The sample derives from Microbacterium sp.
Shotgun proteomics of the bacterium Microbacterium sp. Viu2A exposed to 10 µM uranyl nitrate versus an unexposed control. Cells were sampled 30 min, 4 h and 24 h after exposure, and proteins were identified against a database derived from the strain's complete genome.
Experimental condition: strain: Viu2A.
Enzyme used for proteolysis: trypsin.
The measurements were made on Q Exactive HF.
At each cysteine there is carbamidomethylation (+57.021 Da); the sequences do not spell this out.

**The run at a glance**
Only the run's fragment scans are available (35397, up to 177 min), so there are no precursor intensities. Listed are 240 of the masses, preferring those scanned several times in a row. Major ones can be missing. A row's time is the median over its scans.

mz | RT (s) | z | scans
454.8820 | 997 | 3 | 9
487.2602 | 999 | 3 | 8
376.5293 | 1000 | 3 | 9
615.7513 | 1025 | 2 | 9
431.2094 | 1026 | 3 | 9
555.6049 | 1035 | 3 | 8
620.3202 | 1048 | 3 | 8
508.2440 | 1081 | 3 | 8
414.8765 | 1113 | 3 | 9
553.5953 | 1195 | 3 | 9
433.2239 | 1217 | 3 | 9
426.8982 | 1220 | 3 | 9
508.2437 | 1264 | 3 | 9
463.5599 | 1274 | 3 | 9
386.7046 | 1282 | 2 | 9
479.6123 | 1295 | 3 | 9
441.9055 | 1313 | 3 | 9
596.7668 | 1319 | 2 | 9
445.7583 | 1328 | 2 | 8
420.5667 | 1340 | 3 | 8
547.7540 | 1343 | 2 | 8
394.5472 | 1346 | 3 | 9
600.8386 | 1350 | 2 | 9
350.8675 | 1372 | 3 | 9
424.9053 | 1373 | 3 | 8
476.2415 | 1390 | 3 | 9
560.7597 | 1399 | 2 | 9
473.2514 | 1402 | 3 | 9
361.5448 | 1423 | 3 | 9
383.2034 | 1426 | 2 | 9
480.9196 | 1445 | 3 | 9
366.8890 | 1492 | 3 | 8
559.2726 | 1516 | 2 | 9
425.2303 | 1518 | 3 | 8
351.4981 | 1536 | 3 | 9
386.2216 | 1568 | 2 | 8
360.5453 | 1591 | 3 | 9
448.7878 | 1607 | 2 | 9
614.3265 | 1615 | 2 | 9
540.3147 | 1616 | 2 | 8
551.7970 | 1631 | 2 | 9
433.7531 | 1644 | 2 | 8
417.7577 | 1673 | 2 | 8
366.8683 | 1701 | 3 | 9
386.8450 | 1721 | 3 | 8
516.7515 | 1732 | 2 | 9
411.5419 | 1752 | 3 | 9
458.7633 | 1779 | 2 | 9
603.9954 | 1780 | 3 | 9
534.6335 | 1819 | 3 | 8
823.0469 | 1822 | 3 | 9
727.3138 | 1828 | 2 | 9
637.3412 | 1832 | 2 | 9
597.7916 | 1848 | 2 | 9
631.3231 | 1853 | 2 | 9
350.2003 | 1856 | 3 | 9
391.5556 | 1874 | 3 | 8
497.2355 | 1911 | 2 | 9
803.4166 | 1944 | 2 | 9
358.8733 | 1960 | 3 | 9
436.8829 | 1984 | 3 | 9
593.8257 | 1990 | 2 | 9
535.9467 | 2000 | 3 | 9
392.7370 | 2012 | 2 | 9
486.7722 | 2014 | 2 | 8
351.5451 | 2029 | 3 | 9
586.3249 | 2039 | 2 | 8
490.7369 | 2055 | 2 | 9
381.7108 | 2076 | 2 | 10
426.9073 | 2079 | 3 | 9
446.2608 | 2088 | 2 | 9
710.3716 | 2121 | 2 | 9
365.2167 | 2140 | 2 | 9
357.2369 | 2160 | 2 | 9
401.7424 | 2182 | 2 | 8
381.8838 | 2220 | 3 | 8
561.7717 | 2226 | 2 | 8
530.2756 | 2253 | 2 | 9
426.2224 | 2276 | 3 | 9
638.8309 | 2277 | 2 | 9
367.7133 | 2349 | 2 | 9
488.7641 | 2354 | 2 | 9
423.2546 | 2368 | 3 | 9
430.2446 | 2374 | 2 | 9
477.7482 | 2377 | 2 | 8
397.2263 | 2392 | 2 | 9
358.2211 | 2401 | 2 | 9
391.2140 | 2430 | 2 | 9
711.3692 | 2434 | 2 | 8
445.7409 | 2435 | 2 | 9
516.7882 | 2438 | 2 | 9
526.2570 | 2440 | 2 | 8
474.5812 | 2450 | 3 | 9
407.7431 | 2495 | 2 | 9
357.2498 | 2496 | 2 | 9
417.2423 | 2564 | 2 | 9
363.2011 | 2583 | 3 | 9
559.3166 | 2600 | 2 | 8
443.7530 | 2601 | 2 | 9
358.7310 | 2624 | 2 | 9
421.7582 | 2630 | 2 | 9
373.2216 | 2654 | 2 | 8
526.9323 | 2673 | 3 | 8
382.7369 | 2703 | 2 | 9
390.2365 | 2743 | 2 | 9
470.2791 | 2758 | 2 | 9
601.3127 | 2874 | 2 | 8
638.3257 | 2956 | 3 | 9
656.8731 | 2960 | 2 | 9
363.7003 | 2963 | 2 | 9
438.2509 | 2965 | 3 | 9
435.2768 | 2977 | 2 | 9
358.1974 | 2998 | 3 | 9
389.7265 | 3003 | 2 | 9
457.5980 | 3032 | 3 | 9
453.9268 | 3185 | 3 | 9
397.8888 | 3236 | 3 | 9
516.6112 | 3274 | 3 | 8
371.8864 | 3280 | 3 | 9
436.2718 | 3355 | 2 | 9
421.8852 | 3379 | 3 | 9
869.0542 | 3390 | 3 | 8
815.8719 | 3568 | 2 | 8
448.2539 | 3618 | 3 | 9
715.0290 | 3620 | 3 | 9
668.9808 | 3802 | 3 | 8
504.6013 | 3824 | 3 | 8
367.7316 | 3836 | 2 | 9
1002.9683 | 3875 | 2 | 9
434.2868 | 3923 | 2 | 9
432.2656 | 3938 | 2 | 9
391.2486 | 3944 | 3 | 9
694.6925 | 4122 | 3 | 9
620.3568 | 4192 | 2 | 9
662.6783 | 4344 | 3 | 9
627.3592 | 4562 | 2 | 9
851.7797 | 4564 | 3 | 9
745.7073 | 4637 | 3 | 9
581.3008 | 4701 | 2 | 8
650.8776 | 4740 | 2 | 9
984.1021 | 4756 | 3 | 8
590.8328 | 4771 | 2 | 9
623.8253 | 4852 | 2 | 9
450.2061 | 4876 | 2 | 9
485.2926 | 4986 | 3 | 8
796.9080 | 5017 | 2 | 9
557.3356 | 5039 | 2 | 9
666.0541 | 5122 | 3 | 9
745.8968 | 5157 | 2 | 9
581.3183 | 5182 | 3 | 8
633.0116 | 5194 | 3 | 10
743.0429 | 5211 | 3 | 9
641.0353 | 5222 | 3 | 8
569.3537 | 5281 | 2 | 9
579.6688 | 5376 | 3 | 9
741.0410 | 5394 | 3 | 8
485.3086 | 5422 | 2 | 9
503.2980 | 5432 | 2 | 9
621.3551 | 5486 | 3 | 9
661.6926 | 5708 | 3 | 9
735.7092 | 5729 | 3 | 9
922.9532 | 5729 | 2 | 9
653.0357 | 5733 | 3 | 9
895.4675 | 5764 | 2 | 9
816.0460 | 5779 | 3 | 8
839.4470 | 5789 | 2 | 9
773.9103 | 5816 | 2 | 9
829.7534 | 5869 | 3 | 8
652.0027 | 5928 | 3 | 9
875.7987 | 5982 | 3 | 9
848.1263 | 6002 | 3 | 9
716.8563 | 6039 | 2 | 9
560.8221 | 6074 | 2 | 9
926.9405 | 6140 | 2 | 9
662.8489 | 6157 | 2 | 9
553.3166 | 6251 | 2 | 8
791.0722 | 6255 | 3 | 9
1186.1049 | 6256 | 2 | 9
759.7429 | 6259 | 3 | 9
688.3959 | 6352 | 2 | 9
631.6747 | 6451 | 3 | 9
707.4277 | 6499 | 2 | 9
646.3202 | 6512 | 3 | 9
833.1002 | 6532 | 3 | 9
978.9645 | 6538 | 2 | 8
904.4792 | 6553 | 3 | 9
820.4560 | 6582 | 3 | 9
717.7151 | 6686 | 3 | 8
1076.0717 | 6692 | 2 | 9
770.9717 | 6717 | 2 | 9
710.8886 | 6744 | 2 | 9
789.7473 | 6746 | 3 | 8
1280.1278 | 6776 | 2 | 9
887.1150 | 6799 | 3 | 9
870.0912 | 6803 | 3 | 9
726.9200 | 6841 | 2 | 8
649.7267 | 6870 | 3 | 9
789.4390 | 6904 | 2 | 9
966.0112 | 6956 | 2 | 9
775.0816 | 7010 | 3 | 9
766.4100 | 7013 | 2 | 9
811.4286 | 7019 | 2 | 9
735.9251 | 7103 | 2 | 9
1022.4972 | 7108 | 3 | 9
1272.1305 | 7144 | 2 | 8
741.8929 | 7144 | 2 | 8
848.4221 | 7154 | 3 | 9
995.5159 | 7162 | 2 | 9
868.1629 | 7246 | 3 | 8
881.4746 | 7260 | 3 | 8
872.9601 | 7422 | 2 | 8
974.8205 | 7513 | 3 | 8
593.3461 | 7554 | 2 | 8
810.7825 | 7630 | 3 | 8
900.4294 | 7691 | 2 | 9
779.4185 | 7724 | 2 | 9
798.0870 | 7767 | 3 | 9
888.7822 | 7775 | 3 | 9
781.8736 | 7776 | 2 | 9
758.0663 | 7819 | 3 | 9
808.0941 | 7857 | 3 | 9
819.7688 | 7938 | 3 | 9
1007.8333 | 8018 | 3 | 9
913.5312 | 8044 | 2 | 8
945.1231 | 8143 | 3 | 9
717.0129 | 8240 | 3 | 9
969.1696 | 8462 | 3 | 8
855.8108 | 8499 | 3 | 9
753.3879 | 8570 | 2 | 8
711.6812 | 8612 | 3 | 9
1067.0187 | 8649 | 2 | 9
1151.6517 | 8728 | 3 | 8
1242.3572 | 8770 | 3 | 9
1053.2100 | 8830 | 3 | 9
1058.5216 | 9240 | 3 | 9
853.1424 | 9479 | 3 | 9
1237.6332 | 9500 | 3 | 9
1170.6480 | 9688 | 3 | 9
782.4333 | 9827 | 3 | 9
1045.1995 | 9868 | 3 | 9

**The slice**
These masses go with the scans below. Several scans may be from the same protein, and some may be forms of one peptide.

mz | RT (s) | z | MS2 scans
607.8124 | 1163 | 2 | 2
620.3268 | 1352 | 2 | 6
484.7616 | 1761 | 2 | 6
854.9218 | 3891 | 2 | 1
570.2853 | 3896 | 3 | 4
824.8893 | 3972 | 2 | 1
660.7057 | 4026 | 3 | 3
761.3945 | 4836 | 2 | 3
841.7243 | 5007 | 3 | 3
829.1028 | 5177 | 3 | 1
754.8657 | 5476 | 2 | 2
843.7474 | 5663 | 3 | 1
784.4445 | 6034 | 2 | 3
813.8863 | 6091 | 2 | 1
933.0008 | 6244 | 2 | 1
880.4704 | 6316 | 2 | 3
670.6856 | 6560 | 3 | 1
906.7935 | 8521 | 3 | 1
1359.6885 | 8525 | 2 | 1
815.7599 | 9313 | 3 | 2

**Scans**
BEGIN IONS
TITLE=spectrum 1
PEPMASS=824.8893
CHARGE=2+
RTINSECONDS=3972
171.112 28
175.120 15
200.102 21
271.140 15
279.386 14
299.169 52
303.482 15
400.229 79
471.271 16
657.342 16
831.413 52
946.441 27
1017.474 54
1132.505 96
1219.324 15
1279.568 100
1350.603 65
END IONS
Candidate sequences:
1. VAQAFDADSSWAPQR (99%)
Peak assignments: 1279.57 (y11) | 1132.51 (y10) | 400.23 (y3) | 1350.60 (y12) | 1017.47 (y9) | 299.17 (b3) | 831.41 (y7) | 171.11 (b2) | 946.44 (y8) | 200.10 (int. AQ) | 657.34 (y5) | 471.27 (y4) | 175.12 (y1) | 271.14 (int. AQA)

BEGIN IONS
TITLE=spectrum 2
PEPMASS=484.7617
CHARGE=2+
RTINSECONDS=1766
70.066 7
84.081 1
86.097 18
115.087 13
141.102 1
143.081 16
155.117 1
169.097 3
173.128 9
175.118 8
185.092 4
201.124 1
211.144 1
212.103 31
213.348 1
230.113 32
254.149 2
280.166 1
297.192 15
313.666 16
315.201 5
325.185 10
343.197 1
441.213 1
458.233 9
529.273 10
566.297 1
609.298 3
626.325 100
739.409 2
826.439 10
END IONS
Candidate sequences:
1. AASLPAGPER (99%)
Peak assignments: 626.33 (y6) | 230.11 (b3) | 212.10 (b3-H2O) | 86.10 (imm. L/I) | 313.67 (y6^2) | 143.08 (b2) | 115.09 (a2) | 325.19 (b4-H2O) | 529.27 (y5) | 826.44 (y8) | 173.13 (int. SL-CO) | 458.23 (y4) | 175.12 (y1) | 70.07 (imm. P) | 315.20 (a4) | 169.10 (int. PA) | 609.30 (y6-NH3) | 739.41 (y7) | 211.14 (int. LP) | 201.12 (int. SL) | 343.20 (b4) | 141.10 (int. PA-CO) | 441.21 (y4-NH3)

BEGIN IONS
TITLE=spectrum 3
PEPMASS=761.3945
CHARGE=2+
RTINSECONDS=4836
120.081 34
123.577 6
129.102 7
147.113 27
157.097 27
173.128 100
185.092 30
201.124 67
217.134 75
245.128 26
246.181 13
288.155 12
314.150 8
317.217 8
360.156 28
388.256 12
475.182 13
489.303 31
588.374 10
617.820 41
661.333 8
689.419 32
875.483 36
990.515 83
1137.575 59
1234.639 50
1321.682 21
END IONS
Candidate sequences:
1. SLSPFDDATVTAAVK (99%)
Peak assignments: 173.13 (a2) | 990.52 (y10) | 217.13 (int. PF-CO) | 201.12 (b2) | 1137.58 (y11) | 1234.64 (y12) | 617.82 (y12^2) | 875.48 (y9) | 120.08 (imm. F) | 689.42 (y7) | 489.30 (y5) | 185.09 (int. SP) | 360.16 (int. PFD) | 147.11 (y1) | 157.10 (int. SP-CO) | 245.13 (int. PF) | 475.18 (int. PFDD) | 246.18 (y2) | 388.26 (y4) | 288.16 (b3) | 588.37 (y6) | 661.33 (y13^2) | 317.22 (y3) | 129.10 (y1-H2O)

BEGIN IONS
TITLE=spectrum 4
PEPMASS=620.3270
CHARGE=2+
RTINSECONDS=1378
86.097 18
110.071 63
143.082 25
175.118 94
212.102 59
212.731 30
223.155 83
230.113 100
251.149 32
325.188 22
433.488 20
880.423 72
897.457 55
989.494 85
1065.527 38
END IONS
Against scan 2, the neutral mass is about 271.13 Da heavier. Recurring here: that scan's b2, b3 and y1. Moved by the same mass: that scan's y6 to 897.46 (y8 here).
Candidate sequences:
1. AASLPAGPERDR (90%)
Peak assignments: 230.11 (b3) | 175.12 (y1) | 880.42 (y8-NH3) | 212.10 (b3-H2O) | 897.46 (y8) | 1065.53 (b11) | 143.08 (b2) | 325.19 (b4-H2O) | 86.10 (imm. L/I)

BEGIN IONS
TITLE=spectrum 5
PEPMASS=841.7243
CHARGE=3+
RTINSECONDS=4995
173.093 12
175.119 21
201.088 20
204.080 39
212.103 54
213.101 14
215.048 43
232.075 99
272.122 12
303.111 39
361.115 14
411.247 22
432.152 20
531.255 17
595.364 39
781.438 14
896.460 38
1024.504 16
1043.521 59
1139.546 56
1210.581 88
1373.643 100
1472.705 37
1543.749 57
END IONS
Candidate sequences:
1. ACAEAGYASVAVYADQDADALHVR (99%)
Peak assignments: 1373.64 (y12) | 232.08 (b2) | 1210.58 (y11) | 1543.75 (y14) | 1139.55 (y10) | 595.36 (y5) | 303.11 (b3) | 204.08 (a2) | 896.46 (y8) | 1472.71 (y13) | 411.25 (y3) | 175.12 (y1) | 432.15 (b4) | 201.09 (int. AE) | 1024.50 (y9) | 361.12 (int. CAE) | 781.44 (y7) | 272.12 (int. AEA) | 173.09 (int. AE-CO)

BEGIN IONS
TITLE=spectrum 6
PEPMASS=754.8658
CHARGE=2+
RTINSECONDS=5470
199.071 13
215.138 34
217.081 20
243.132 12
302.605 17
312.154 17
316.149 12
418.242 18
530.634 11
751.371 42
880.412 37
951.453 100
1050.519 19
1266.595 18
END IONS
Candidate sequences:
1. ELSEVAEAFDAATR (90%)
Peak assignments: 951.45 (y9) | 751.37 (y7) | 880.41 (y8) | 215.14 (a2) | 217.08 (int. SE) | 1050.52 (y10) | 1266.60 (y12) | 418.24 (y4) | 312.15 (b3-H2O) | 199.07 (int. SE-H2O) | 316.15 (int. SEV) | 243.13 (b2)

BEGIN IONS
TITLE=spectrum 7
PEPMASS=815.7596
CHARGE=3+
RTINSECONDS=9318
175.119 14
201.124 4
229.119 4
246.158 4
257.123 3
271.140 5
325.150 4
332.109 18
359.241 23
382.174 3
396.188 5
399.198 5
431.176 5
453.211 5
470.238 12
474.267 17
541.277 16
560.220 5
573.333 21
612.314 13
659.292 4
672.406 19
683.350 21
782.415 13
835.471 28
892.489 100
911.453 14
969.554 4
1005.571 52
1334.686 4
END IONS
Candidate sequences:
1. AAQQAAAAVEVTDDVLGYVVDLAR (99%)
Peak assignments: 892.49 (y8) | 1005.57 (y9) | 835.47 (y7) | 359.24 (y3) | 573.33 (y5) | 683.35 (b8) | 672.41 (y6) | 332.11 (int. TDD) | 474.27 (y4) | 541.28 (b6) | 911.45 (b10) | 175.12 (y1) | 612.31 (b7) | 782.42 (b9) | 470.24 (b5) | 431.18 (int. VTDD) | 453.21 (b5-NH3) | 271.14 (b3) | 399.20 (b4) | 229.12 (int. VE) | 1334.69 (y12) | 201.12 (int. VT) | 246.16 (y2) | 382.17 (b4-NH3) | 257.12 (int. QQ)

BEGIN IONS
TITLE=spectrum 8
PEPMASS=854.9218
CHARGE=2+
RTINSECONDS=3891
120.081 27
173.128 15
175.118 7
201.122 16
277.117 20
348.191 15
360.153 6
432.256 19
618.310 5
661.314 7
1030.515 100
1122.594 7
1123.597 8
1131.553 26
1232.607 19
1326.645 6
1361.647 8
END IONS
Candidate sequences:
1. SLFETTPLSDADKER (99%)
Peak assignments: 1030.52 (y9) | 120.08 (imm. F) | 1131.55 (y10) | 277.12 (int. FE) | 1232.61 (y11) | 432.26 (y3) | 201.12 (b2) | 348.19 (b3) | 173.13 (a2) | 1361.65 (y12) | 661.31 (b6-H2O) | 175.12 (y1) | 618.31 (y5)

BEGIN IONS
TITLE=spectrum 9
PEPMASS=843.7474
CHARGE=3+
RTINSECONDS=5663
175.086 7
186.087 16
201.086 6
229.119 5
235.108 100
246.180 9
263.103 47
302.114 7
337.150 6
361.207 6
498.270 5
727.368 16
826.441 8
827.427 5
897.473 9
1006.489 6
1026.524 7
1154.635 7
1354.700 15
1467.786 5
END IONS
Candidate sequences:
1. DFGQAEIDWLAEKEAVTQHDVK (99%)
Peak assignments: 235.11 (a2) | 263.10 (b2) | 727.37 (y6) | 186.09 (int. GQ) | 1354.70 (y12) | 246.18 (y2) | 897.47 (y8) | 826.44 (y7) | 302.11 (b3-H2O) | 1154.64 (y10) | 1026.52 (y9) | 361.21 (y3) | 201.09 (int. AE) | 498.27 (y4) | 1467.79 (y13) | 827.43 (y14^2) | 229.12 (int. ID)

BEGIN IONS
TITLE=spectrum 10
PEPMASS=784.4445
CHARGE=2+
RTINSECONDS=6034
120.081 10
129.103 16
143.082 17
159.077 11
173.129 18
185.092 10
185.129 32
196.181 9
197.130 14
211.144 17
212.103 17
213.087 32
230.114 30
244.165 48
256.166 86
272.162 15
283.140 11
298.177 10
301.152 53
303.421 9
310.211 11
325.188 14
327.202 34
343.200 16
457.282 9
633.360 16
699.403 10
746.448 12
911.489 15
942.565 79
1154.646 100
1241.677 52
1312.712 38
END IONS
Candidate sequences:
1. AAIASPDPVIFLEPK (99%)
Peak assignments: 1154.65 (y10) | 256.17 (b3) | 942.57 (y8) | 1241.68 (y11) | 244.17 (y2) | 1312.71 (y12) | 327.20 (b4) | 185.13 (int. AI) | 213.09 (int. PD) | 143.08 (b2) | 343.20 (int. AIAS) | 129.10 (y1-H2O) | 633.36 (y5) | 272.16 (int. IAS) | 197.13 (int. PV) | 746.45 (y6) | 159.08 (int. AS) | 310.21 (int. PVI) | 185.09 (int. SP) | 699.40 (int. PVIFLE) | 120.08 (imm. F) | 457.28 (int. PVIF)

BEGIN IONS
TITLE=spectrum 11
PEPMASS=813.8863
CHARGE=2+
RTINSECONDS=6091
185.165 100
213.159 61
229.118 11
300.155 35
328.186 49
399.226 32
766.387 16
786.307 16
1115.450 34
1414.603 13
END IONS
Candidate sequences:
1. VLDAIDTLHWEDEA (90%)
Peak assignments: 185.17 (a2) | 213.16 (b2) | 328.19 (b3) | 300.16 (int. LDA) | 1115.45 (y9) | 399.23 (b4) | 786.31 (y6) | 1414.60 (y12) | 229.12 (int. LD)

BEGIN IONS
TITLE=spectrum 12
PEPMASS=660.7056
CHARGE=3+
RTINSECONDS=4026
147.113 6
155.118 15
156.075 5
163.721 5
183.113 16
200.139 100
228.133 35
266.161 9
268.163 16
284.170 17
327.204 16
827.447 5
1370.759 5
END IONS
Candidate sequences:
1. NLVAVLRGENPKEYLHK (90%)
Peak assignments: 200.14 (a2) | 228.13 (b2) | 284.17 (y2) | 327.20 (b3) | 266.16 (y2-H2O) | 147.11 (y1) | 827.45 (y14^2)

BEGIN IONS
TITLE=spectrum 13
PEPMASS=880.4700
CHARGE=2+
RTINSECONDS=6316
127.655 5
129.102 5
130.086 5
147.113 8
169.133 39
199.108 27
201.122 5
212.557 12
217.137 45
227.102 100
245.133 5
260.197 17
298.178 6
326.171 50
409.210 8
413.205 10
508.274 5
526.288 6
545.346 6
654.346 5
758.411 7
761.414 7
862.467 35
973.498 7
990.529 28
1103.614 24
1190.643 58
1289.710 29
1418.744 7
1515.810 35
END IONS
Candidate sequences:
1. IMPEVSLQTSEWVLK (99%)
Peak assignments: 227.10 (int. PE) | 1190.64 (y10) | 326.17 (int. PEV) | 217.14 (a2) | 1515.81 (y13) | 862.47 (y7) | 1289.71 (y11) | 990.53 (y8) | 199.11 (int. PE-CO) | 1103.61 (y9) | 260.20 (y2) | 413.21 (int. PEVS) | 147.11 (y1) | 1418.74 (y12) | 761.41 (y6) | 758.41 (y13^2) | 973.50 (y8-NH3) | 526.29 (int. PEVSL) | 545.35 (y4) | 245.13 (b2) | 654.35 (int. PEVSLQ) | 129.10 (y1-H2O) | 201.12 (int. SL) | 130.09 (y1-NH3)

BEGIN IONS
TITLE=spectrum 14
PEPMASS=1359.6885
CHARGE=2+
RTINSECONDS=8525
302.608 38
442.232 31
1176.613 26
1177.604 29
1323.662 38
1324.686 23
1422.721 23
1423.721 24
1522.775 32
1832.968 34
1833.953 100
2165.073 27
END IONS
Candidate sequences:
1. ALADAIESDPDVVVFGEDVGALGGVFR (60%)
Peak assignments: 1323.66 (y13) | 1832.97 (y18) | 442.23 (b5) | 1176.61 (y12) | 1423.72 (y14+i) | 1422.72 (y14)

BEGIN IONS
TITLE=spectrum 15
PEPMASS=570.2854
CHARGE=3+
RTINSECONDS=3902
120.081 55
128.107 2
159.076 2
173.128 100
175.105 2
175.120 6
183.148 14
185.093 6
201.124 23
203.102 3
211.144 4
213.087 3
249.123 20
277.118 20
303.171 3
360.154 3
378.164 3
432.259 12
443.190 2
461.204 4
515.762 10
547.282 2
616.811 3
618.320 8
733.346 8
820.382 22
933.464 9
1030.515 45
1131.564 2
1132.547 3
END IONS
The same neutral mass as scan 8, at another charge and at about the same time. Shared peaks include scan 8's b2, y1, y3, y5, y9 and y10.
Candidate sequences:
1. SLFETTPLSDADKER (99%)
Peak assignments: 173.13 (a2) | 120.08 (imm. F) | 1030.52 (y9) | 201.12 (b2) | 820.38 (y7) | 249.12 (int. FE-CO) | 277.12 (int. FE) | 183.15 (int. PL-CO) | 432.26 (y3) | 515.76 (y9^2) | 933.46 (y8) | 733.35 (y6) | 618.32 (y5) | 185.09 (int. TT-H2O) | 175.12 (y1) | 211.14 (int. PL) | 360.15 (int. FET-H2O) | 378.16 (int. FET) | 203.10 (int. TT) | 616.81 (y11^2) | 1131.56 (y10) | 547.28 (y4)

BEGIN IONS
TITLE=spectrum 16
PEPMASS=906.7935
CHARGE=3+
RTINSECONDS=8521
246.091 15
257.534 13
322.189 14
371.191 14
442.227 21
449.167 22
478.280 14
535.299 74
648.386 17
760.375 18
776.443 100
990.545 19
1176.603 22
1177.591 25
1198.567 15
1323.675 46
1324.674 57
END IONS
Candidate sequences:
1. ALADAIESDPDVVVFGEDVGALGGVFR (90%)
Peak assignments: 776.44 (y8) | 535.30 (y5) | 1324.67 (y13+i) | 1323.68 (y13) | 1176.60 (y12) | 449.17 (int. FGED) | 442.23 (b5) | 990.55 (y10) | 648.39 (y6) | 478.28 (y4) | 371.19 (b4) | 322.19 (y2)

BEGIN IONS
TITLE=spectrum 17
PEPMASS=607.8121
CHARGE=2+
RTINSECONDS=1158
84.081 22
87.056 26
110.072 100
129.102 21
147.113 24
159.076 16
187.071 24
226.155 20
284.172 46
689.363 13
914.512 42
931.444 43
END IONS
Candidate sequences:
1. GENPKEYLHK (99%)
Peak assignments: 110.07 (imm. H) | 284.17 (y2) | 931.44 (b8) | 914.51 (y7) | 87.06 (imm. N) | 147.11 (y1) | 187.07 (b2) | 84.08 (imm. K-NH3) | 129.10 (y1-H2O) | 226.16 (int. PK) | 159.08 (a2) | 689.36 (y5)

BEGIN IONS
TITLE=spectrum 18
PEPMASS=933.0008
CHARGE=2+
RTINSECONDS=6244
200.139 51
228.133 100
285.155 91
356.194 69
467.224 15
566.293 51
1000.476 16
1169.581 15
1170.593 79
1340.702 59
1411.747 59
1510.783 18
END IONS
Candidate sequences:
1. NLGAVAGLGLYNGVFQSGK (90%)
Peak assignments: 228.13 (b2) | 285.16 (b3) | 356.19 (b4) | 200.14 (a2) | 566.29 (y5) | 1169.58 (y11)

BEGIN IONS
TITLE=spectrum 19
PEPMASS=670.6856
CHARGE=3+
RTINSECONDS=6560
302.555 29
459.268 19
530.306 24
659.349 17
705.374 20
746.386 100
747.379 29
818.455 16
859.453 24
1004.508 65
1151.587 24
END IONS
Candidate sequences:
1. YRGAVTGLADFLSEAGLNR (90%)
Peak assignments: 746.39 (y7) | 1004.51 (b10) | 530.31 (y5) | 1151.59 (b11) | 859.45 (y8) | 705.37 (b7) | 459.27 (y4) | 659.35 (y6) | 818.46 (b8)

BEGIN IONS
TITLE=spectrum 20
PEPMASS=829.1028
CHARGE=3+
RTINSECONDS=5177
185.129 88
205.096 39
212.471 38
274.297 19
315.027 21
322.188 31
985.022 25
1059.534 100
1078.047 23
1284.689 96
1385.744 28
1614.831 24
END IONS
Candidate sequences:
1. IAFGEGPSIVETPKPVGHAFEFR (60%)
Peak assignments: 1059.53 (y9) | 1284.69 (y11) | 185.13 (b2) | 205.10 (int. FG) | 322.19 (y2) | 1385.74 (y12)

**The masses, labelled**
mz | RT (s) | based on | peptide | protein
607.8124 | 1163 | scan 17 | GENPKEYLHK | Dehydrogenase (A0A4Y4B5A4)
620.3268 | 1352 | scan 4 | AASLPAGPERDR | Dehydrogenase (A0A4Y4B5A4)
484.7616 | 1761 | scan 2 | AASLPAGPER | Dehydrogenase (A0A4Y4B5A4)
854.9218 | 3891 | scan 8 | SLFETTPLSDADKER | purB
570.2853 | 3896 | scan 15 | SLFETTPLSDADKER | purB
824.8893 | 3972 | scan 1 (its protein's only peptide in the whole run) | VAQAFDADSSWAPQR | DUF4245 domain-containing protein (A0ACD4B2U9) (rests on one peptide)
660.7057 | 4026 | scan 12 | NLVAVLRGENPKEYLHK | Dehydrogenase (A0A4Y4B5A4)
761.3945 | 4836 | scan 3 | SLSPFDDATVTAAVK | Alpha-ketoacid dehydrogenase subunit beta (A0A4Y4B7J1)
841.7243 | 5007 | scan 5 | ACAEAGYASVAVYADQDADALHVR | biotin carboxylase (A0AAD3X0K8)
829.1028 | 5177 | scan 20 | IAFGEGPSIVETPKPVGHAFEFR (uncertain) | biotin carboxylase (A0AAD3X0K8), if the peptide is right
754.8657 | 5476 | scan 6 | ELSEVAEAFDAATR | biotin carboxylase (A0AAD3X0K8)
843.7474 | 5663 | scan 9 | DFGQAEIDWLAEKEAVTQHDVK | purB
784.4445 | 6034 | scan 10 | AAIASPDPVIFLEPK | Alpha-ketoacid dehydrogenase subunit beta (A0A4Y4B7J1)
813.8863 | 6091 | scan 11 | VLDAIDTLHWEDEA | Alpha-ketoacid dehydrogenase subunit beta (A0A4Y4B7J1)
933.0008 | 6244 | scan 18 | NLGAVAGLGLYNGVFQSGK | Dehydrogenase (A0A4Y4B5A4)
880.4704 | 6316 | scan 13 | IMPEVSLQTSEWVLK | Dehydrogenase (A0A4Y4B5A4)
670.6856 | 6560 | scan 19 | YRGAVTGLADFLSEAGLNR | purB
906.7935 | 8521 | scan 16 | ALADAIESDPDVVVFGEDVGALGGVFR | Alpha-ketoacid dehydrogenase subunit beta (A0A4Y4B7J1)
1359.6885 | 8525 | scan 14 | ALADAIESDPDVVVFGEDVGALGGVFR (uncertain) | Alpha-ketoacid dehydrogenase subunit beta (A0A4Y4B7J1), if the peptide is right
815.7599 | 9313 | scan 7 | AAQQAAAAVEVTDDVLGYVVDLAR | MoxR family ATPase (A0AAD3X435)

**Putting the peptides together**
- Scans 2, 4, 12, 13, 17 and 18: 6 peptides of Dehydrogenase (MLI01_18460, A0A4Y4B5A4, Microbacterium maritypicum). These scans cover residues 153-164, 214-228 and 346-381 of its 507 residues.
- Scans 3, 10, 11 and 16: 4 peptides of Alpha-ketoacid dehydrogenase subunit beta (F6W70_14765, A0A4Y4B7J1, Microbacterium maritypicum). These scans cover residues 28-54, 175-189, 251-265 and 328-341 of its 341 residues. Scan 14 may belong here too.
- Scans 5 and 6: 2 peptides of biotin carboxylase (F6W70_11620, A0AAD3X0K8, Microbacterium maritypicum). These scans cover residues 28-51 and 181-194 of its 579 residues. Scan 20 may belong here too.
- Scans 8, 9, 15 and 19: 3 peptides of Adenylosuccinate lyase (purB, A0ACD4BAY7, Microbacterium maritypicum). These scans cover residues 19-37, 54-68 and 75-96 of its 460 residues.